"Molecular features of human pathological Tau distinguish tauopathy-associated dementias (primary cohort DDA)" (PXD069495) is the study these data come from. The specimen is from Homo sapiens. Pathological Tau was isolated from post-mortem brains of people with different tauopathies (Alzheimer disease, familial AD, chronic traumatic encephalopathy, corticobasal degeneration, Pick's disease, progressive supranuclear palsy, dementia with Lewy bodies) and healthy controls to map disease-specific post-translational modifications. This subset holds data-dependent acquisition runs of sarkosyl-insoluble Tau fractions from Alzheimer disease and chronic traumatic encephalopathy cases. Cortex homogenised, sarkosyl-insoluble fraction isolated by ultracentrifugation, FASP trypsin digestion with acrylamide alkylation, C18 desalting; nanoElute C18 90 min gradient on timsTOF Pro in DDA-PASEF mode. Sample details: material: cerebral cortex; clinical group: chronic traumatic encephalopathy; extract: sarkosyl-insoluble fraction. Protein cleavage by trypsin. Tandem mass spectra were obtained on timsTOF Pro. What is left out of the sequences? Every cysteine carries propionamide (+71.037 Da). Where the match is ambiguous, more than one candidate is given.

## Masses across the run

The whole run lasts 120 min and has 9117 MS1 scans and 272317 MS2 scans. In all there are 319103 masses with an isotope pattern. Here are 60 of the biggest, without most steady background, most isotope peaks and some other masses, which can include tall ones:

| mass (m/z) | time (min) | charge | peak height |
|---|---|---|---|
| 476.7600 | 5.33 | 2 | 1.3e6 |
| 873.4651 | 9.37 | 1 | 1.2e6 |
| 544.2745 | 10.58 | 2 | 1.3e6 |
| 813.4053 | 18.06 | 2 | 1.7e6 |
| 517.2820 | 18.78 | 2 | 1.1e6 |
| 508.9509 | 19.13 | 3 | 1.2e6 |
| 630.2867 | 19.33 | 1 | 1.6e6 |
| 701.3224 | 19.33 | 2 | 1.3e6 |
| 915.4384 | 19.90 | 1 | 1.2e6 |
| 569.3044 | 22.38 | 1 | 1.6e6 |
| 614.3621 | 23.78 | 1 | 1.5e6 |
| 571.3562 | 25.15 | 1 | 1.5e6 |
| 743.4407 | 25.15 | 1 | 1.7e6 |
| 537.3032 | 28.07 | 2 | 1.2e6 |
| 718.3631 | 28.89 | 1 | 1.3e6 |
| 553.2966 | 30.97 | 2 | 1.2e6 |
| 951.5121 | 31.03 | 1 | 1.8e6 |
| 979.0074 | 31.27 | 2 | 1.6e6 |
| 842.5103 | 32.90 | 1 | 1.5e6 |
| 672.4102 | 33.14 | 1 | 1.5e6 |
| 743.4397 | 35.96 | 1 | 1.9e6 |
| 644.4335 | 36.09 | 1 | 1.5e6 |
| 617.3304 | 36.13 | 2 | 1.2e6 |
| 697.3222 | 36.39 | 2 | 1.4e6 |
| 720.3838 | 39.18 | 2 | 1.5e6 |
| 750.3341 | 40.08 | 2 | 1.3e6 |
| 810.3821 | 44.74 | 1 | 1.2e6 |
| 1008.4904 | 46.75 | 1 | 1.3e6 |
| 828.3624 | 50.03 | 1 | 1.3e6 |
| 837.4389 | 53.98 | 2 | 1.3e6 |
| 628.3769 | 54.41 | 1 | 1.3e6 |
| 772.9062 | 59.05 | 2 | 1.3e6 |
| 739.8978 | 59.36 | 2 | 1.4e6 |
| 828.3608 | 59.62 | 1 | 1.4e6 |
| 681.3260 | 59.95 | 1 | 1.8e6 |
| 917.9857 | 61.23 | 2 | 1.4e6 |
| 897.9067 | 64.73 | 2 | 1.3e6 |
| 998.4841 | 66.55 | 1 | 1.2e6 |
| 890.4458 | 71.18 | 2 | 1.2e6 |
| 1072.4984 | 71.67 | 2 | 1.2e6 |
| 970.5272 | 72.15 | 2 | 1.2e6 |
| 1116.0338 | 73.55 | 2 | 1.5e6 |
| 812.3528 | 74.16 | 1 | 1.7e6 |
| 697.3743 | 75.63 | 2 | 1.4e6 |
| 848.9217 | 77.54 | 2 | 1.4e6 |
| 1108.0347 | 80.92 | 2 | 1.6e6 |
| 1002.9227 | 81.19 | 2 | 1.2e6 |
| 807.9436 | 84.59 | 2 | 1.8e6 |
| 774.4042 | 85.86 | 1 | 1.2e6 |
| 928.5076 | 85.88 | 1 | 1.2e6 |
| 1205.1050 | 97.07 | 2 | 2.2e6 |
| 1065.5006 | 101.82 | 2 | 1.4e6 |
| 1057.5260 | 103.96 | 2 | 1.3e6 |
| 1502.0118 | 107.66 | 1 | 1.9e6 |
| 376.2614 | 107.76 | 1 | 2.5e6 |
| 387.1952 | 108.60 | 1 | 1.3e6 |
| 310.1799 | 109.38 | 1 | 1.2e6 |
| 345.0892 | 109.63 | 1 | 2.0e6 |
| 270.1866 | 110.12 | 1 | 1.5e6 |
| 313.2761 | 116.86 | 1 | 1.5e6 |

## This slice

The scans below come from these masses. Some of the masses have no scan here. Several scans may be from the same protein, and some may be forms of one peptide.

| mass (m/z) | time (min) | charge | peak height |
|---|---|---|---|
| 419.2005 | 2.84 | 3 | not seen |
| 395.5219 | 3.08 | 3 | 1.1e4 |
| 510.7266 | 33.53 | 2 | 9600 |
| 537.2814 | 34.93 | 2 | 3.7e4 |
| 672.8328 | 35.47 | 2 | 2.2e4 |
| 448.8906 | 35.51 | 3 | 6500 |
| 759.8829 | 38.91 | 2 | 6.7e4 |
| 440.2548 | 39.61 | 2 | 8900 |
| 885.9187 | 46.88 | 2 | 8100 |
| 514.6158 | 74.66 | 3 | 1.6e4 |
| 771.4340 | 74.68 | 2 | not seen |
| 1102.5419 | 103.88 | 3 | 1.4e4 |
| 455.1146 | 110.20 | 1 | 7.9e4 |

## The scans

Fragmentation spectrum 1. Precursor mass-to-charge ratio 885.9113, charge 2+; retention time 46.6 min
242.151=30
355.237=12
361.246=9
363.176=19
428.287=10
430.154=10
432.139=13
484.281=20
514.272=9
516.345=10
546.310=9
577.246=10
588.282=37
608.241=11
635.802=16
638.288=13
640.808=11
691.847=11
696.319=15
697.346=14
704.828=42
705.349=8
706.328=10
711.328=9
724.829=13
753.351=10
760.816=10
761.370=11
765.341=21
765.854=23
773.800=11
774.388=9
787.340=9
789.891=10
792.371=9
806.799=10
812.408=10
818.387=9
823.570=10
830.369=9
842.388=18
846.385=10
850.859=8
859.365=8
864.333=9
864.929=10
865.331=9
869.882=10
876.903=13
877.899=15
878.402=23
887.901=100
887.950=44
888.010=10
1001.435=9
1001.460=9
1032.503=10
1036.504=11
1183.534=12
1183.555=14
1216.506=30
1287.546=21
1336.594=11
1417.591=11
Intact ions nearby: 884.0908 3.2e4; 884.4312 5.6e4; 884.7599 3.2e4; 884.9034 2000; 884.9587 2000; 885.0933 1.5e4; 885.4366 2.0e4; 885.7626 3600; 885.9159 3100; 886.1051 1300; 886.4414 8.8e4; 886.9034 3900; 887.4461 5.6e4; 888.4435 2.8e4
Assignment: IQLEASEQHM[Oxidation]PQLGC, near certain, 99%
What each peak is: {"y3": 363.176, "y5": 588.282, "y10": 1216.506, "y11": 1287.546, "y13 2+": 765.341, "b2": 242.151, "b3": 355.237, "b4": 484.281, "b9": 1036.504, "b10": 1183.534, "b11 2+": 640.808, "b12 2+": 704.828, "b13 2+": 761.370, "b14 2+": 789.891, "b12-NH3 2+": 696.319, "parent-H2O 2+": 876.903}

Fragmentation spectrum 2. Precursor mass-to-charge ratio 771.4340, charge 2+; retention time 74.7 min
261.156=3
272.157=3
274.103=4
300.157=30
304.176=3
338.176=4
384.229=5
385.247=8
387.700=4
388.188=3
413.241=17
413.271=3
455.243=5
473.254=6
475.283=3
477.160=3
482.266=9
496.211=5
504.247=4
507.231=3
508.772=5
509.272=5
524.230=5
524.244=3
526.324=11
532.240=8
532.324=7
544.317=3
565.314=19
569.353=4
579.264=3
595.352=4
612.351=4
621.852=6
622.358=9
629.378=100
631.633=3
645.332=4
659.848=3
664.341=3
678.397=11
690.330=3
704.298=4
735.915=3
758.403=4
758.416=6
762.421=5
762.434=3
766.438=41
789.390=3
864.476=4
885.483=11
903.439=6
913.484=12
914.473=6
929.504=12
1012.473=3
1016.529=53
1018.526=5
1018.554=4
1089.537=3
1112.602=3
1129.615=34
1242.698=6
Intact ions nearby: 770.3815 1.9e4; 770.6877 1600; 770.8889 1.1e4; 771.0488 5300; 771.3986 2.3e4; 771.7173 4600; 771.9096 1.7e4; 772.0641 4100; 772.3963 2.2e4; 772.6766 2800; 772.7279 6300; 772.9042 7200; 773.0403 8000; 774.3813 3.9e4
Assignment: ADLILSYHPPIFR, near certain, 99%
What each peak is: {"y4": 532.324, "y5": 629.378, "y6": 766.438, "y7": 929.504, "y8": 1016.529, "y8 2+": 508.772, "y9": 1129.615, "y9 2+": 565.314, "y10": 1242.698, "y10 2+": 621.852, "y11 2+": 678.397, "y12 2+": 735.915, "b3": 300.157, "b4": 413.241, "b5": 526.324, "b8": 913.484, "y2-H2O": 304.176, "y5-NH3": 612.351, "y9-NH3": 1112.602, "b6-H2O": 595.352, "b7-H2O": 758.403, "a3": 272.157, "a4": 385.247, "a8": 885.483, "parent-H2O 2+": 762.421, "y8 2+ isotope": 509.272, "y10 2+ isotope": 622.358}

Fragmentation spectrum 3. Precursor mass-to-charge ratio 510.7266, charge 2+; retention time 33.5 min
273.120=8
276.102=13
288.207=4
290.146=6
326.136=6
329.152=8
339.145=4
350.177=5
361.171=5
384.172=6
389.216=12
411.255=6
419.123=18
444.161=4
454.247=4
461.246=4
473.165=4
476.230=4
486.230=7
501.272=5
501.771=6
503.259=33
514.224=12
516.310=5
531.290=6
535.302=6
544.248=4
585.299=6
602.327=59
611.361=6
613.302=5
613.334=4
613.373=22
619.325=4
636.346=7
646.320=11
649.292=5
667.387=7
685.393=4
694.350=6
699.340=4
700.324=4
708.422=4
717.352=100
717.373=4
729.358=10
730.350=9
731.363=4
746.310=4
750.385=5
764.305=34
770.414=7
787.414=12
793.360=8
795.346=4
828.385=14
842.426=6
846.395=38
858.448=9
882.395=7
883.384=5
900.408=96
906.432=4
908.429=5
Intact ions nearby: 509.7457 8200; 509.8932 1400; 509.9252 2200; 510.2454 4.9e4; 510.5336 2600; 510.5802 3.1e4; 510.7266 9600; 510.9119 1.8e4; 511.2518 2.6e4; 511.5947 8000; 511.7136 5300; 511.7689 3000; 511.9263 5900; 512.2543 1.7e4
Assignment: CEDVNVDR, near certain, 99%
What each peak is: {"y2": 290.146, "y3": 389.216, "y4": 503.259, "y5": 602.327, "y6": 717.352, "y7": 846.395, "b3": 419.123, "y2-NH3": 273.120, "y4-NH3": 486.230, "y5-NH3": 585.299, "y6-H2O": 699.340, "y6-NH3": 700.324, "y6-H2O 2+": 350.177, "y7-H2O": 828.385, "a2": 276.102}

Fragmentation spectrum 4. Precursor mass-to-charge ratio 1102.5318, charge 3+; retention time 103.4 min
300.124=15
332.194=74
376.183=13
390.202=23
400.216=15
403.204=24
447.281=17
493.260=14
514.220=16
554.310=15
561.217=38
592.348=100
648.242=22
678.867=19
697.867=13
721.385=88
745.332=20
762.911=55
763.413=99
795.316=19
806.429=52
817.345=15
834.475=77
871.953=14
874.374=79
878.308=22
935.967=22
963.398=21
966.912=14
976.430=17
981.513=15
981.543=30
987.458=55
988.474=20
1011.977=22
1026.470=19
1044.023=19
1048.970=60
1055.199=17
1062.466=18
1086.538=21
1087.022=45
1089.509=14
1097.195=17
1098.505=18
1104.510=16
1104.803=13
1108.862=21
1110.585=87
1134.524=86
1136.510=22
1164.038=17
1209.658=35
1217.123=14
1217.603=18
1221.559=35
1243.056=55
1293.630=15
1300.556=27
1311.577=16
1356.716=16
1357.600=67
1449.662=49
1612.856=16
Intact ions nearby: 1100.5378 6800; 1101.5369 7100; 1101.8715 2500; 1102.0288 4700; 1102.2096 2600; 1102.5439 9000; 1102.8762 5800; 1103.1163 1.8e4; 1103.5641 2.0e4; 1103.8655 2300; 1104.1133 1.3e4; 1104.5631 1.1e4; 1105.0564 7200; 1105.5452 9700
Assignment: LGQTSEEELFSTNEESPAFVEFLEFLGQK, near certain, 99%
What each peak is: {"y3": 332.194, "y5": 592.348, "y6": 721.385, "y7": 834.475, "y8": 981.543, "y9": 1110.585, "y10": 1209.658, "y11": 1356.716, "y11 2+": 678.867, "y13 2+": 762.911, "y14 2+": 806.429, "y19 2+": 1086.538, "b4": 400.216, "b7": 745.332, "b8": 874.374, "b9": 987.458, "b10": 1134.524, "b11": 1221.559, "internal-ELF": 390.202, "y13 2+ isotope": 763.413}

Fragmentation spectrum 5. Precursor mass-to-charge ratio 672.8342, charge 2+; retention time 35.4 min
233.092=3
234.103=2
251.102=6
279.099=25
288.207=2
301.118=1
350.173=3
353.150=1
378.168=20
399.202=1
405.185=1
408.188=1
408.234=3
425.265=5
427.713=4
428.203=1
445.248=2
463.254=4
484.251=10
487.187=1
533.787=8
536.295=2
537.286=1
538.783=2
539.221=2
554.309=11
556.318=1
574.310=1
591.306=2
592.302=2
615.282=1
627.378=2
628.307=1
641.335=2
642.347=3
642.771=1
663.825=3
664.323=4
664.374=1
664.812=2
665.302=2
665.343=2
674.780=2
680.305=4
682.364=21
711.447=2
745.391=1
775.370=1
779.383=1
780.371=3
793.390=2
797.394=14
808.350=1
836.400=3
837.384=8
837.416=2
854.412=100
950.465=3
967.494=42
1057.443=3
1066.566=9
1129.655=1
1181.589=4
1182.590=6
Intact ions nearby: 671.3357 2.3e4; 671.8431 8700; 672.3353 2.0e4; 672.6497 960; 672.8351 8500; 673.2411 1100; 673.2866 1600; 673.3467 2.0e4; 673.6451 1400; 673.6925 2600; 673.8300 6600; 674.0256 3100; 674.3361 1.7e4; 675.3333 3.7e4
Assignment: YDVIGDQEHLR, near certain, 99%
What each peak is: {"y2": 288.207, "y3": 425.265, "y4": 554.309, "y5": 682.364, "y6": 797.394, "y6 2+": 399.202, "y7": 854.412, "y7 2+": 427.713, "y8": 967.494, "y8 2+": 484.251, "y9": 1066.566, "y9 2+": 533.787, "y10": 1181.589, "y10 2+": 591.306, "b2": 279.099, "b3": 378.168, "b9": 1057.443, "y3-NH3": 408.234, "y4-H2O": 536.295, "y4-NH3": 537.286, "y5-NH3": 665.343, "y6-H2O": 779.383, "y6-NH3": 780.371, "y7-H2O": 836.400, "y7-NH3": 837.384, "y8-NH3": 950.465, "a2": 251.102, "a3": 350.173, "parent-H2O 2+": 663.825, "parent-NH3 2+": 664.323, "internal-GDQ": 301.118}

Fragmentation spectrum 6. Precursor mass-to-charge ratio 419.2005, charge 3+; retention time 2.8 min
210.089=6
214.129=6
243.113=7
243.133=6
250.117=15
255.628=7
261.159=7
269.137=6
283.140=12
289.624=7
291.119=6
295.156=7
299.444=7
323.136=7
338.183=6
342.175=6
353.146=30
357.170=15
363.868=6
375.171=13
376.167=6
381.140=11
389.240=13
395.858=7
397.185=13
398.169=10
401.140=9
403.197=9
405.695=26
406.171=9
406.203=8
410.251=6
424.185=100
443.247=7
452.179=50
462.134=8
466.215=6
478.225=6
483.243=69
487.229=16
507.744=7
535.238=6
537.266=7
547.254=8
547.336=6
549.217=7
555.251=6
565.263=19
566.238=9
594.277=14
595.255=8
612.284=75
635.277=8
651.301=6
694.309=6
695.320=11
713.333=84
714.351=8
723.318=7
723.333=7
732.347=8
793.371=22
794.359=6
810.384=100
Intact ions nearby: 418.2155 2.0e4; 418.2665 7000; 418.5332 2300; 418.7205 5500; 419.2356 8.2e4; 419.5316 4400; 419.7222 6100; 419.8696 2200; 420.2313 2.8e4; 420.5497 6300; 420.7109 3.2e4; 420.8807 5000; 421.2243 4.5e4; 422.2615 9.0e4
Assignment: APNYPTEGNHR, near certain, 99%
What each peak is: {"y4": 483.243, "y5": 612.284, "y6": 713.333, "y6 2+": 357.170, "y7": 810.384, "y7 2+": 405.695, "y8 2+": 487.229, "b3": 283.140, "y4-NH3": 466.215, "y5-H2O": 594.277, "y5-NH3": 595.255, "y6-H2O": 695.320, "y7-NH3 2+": 397.185, "y8-H2O 2+": 478.225, "y9-H2O 2+": 535.238}

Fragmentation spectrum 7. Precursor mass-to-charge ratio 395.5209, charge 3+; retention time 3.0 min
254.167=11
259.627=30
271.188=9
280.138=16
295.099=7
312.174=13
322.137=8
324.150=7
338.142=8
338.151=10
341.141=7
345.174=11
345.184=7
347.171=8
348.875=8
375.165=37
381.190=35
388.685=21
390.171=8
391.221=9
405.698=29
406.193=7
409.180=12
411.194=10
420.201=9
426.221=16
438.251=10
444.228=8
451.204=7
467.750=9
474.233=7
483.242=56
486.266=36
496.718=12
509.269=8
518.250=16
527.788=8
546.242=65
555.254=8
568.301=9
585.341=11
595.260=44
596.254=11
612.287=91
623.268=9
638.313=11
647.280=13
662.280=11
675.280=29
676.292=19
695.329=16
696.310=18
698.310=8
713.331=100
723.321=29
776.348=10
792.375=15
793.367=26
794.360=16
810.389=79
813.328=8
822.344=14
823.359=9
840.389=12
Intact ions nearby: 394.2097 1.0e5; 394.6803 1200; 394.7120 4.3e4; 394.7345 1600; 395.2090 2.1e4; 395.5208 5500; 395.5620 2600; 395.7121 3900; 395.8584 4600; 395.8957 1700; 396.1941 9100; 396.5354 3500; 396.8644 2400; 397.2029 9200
Relative to scan 6, the neutral mass is about 71.04 Da lighter. Recurring here: scan 6's y4, y5, y6, y7 and y7 2+.
Assignment: PNYPTEGNHR, near certain, 99%
What each peak is: {"y2": 312.174, "y3": 426.221, "y4": 483.242, "y5": 612.287, "y6": 713.331, "y7": 810.389, "y7 2+": 405.698, "b3": 375.165, "y5-NH3": 595.260, "y6-H2O": 695.329, "y6-NH3": 696.310, "y7-H2O": 792.375, "y7-NH3": 793.367, "b5-H2O": 555.254, "b9-H2O 2+": 496.718, "a3": 347.171}

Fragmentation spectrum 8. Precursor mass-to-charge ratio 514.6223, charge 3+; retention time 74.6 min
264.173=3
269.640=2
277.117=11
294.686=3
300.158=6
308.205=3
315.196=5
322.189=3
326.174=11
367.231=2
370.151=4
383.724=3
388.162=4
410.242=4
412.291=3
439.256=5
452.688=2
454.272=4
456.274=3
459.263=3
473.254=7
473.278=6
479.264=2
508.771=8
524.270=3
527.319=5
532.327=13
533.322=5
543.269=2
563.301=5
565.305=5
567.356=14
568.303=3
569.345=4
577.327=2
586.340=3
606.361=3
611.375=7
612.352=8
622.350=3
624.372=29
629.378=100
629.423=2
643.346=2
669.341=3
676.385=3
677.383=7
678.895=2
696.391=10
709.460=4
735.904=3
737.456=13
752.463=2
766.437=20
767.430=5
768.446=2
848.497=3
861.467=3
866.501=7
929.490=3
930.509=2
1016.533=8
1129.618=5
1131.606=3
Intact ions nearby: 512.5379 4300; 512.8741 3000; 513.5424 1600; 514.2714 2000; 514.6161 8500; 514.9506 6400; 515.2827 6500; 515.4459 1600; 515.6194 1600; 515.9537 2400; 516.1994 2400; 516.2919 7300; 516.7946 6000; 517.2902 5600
The same neutral mass as scan 2, in a different charge state and at about the same time. Shared peaks include that scan's y5, y6, y7, y8, y8 2+, y9, y9 2+ and y12 2+.
Assignment: ADLILSYHPPIFR, near certain, 99%
What each peak is: {"y2": 322.189, "y4": 532.327, "y5": 629.378, "y5 2+": 315.196, "y6": 766.437, "y6 2+": 383.724, "y7": 929.490, "y8": 1016.533, "y8 2+": 508.771, "y9": 1129.618, "y9 2+": 565.305, "y12 2+": 735.904, "b3": 300.158, "y5-NH3": 612.352, "internal-SYH-H2O": 370.151, "internal-SYH": 388.162}

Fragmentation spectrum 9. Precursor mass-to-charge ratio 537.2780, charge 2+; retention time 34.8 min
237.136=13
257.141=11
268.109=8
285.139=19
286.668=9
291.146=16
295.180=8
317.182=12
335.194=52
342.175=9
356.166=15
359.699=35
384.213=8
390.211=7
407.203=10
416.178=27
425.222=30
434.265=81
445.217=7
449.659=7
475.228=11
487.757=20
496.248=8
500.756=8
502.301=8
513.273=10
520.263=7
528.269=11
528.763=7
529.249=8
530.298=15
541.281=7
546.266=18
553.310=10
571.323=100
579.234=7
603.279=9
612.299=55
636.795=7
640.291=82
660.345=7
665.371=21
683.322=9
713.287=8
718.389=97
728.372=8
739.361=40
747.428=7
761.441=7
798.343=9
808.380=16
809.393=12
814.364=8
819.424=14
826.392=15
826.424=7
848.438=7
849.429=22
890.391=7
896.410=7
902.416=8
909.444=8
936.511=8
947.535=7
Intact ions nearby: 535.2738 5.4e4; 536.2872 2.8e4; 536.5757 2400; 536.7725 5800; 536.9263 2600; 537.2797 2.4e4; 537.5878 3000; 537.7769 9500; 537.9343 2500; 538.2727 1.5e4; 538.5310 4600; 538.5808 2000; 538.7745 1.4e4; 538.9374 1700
Assignment: [Glu->pyro-Glu]-EIMFHVSTK, likely, 75%
What each peak is: {"y3": 335.194, "y4": 434.265, "y5": 571.323, "y6": 718.389, "y6 2+": 359.699, "y7": 849.429, "y7 2+": 425.222, "b3": 356.166, "b5": 640.291, "b6": 739.361, "b7": 826.392, "y3-H2O": 317.182, "y5-H2O": 553.310, "b7-H2O": 808.380, "b8-H2O": 909.444, "a5": 612.299, "parent-H2O 2+": 528.269, "parent-NH3 2+": 528.763, "internal-HV": 237.136, "internal-MFH": 416.178}

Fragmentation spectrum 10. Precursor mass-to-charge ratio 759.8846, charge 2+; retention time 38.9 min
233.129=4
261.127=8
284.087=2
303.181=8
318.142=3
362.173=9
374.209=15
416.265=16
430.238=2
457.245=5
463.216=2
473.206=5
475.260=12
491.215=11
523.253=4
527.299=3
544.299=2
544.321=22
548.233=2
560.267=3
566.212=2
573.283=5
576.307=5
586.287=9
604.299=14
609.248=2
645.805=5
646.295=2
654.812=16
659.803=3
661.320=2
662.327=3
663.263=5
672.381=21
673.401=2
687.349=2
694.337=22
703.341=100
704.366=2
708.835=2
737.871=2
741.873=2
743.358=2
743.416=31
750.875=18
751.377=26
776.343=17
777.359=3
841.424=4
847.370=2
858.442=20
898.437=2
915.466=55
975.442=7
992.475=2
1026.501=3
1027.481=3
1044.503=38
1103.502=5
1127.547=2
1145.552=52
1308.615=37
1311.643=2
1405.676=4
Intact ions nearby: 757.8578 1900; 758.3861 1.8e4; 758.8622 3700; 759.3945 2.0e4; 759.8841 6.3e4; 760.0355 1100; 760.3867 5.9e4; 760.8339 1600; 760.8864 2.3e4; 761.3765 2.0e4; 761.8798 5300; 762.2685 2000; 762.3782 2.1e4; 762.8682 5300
Assignment: LPYTEGDAQQLQR, near certain, 99%
What each peak is: {"y2": 303.181, "y3": 416.265, "y4": 544.321, "y5": 672.381, "y6": 743.416, "y7": 858.442, "y8": 915.466, "y9": 1044.503, "y10": 1145.552, "y10 2+": 573.283, "y11": 1308.615, "y11 2+": 654.812, "y12": 1405.676, "y12 2+": 703.341, "b3": 374.209, "b4": 475.260, "b5": 604.299, "b6": 661.320, "b7": 776.343, "b9": 975.442, "b10": 1103.502, "y4-NH3": 527.299, "y7-NH3": 841.424, "y8-NH3": 898.437, "y9-H2O": 1026.501, "y9-NH3": 1027.481, "y10-H2O": 1127.547, "y11-H2O 2+": 645.805, "y11-NH3 2+": 646.295, "y12-H2O 2+": 694.337, "b4-H2O": 457.245, "b5-H2O": 586.287, "a5": 576.307, "parent-H2O 2+": 750.875, "parent-NH3 2+": 751.377, "internal-PYT": 362.173, "internal-PYTE": 491.215, "internal-PYTEG": 548.233, "internal-PYTEGD": 663.263}

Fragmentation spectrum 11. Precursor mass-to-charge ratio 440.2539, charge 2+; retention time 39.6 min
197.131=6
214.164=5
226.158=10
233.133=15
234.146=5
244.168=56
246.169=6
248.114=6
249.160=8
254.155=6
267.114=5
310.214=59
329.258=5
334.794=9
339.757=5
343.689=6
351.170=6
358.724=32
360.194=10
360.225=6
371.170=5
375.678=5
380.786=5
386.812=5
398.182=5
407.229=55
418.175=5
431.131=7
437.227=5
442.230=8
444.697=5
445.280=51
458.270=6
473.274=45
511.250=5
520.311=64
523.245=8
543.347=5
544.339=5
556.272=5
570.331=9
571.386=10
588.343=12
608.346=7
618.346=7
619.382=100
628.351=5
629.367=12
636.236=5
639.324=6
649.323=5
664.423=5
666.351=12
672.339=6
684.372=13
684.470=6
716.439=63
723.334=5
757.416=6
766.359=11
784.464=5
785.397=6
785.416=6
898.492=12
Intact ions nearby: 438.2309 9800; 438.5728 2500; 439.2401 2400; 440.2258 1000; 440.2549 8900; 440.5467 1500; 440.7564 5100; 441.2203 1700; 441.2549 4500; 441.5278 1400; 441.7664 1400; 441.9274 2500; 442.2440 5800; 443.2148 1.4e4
Assignment: YPVLYPK, near certain, 98%
What each peak is: {"y2": 244.168, "y3": 407.229, "y4": 520.311, "y5": 619.382, "y6": 716.439, "y6 2+": 358.724, "b3": 360.194, "b4": 473.274, "y2-H2O": 226.158, "a4": 445.280, "internal-PV": 197.131, "internal-PVL": 310.214, "internal-PVLYP": 570.331}

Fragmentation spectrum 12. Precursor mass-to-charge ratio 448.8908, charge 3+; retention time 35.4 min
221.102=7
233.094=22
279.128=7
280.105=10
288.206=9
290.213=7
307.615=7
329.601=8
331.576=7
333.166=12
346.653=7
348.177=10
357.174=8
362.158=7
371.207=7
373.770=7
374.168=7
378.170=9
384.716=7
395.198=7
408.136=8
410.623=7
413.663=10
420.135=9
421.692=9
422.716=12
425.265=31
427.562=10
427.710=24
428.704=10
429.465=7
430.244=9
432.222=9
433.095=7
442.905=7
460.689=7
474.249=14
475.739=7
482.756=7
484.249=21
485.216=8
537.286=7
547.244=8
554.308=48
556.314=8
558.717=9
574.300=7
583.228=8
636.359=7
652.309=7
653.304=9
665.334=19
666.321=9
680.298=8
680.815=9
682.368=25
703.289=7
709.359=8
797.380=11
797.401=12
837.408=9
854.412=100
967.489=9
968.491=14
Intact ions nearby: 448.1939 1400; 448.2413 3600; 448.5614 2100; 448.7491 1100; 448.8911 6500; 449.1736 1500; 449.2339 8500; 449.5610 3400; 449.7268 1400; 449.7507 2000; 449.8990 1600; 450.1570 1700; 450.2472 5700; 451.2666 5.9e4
Same neutral mass as scan 5, in a different charge state and at about the same time. Recurring here: scan 5's y3, y4, y5, y6, y7, y7 2+, y8 and y8 2+.
Assignment: YDVIGDQEHLR, near certain, 99%
What each peak is: {"y2": 288.206, "y3": 425.265, "y4": 554.308, "y5": 682.368, "y6": 797.380, "y7": 854.412, "y7 2+": 427.710, "y8": 967.489, "y8 2+": 484.249, "b3": 378.170, "y4-NH3": 537.286, "y5-NH3": 665.334, "y5-NH3 2+": 333.166, "y8-NH3 2+": 475.739}

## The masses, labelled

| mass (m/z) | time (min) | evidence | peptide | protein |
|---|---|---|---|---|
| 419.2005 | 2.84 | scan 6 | APNYPTEGNHR | NIF3L1 |
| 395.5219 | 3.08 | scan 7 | PNYPTEGNHR | NIF3L1 |
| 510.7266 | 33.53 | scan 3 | CEDVNVDR | RAP1GAP |
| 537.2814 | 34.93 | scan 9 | [Glu->pyro-Glu]-EIMFHVSTK (uncertain) | RAP1GAP (or a close relative), if the peptide is right |
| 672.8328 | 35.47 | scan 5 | YDVIGDQEHLR | RAP1GAP |
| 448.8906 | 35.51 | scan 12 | YDVIGDQEHLR | RAP1GAP |
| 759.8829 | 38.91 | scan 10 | LPYTEGDAQQLQR | RAP1GAP |
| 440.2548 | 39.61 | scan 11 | YPVLYPK | RAP1GAP |
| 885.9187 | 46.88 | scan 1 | IQLEASEQHM[Oxidation]PQLGC | RAP1GAP |
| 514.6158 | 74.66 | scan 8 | ADLILSYHPPIFR | NIF3L1 |
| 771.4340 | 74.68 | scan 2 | ADLILSYHPPIFR | NIF3L1 |
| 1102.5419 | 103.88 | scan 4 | LGQTSEEELFSTNEESPAFVEFLEFLGQK | RAP1GAP |
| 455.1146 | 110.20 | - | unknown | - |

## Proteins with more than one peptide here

- Scans 1, 3, 4, 5, 10, 11 and 12: 6 peptides of Rap1 GTPase-activating protein 1 (RAP1GAP, P47736). These scans cover residues 118-128, 161-168, 170-176, 202-230, 272-284 and 649-663 of its 663 residues. Scan 9 may belong here too.
- Scans 2, 6, 7 and 8: 3 peptides of NIF3-like protein 1 (NIF3L1, Q9GZT8). These scans cover residues 86-98 and 158-168 of its 377 residues.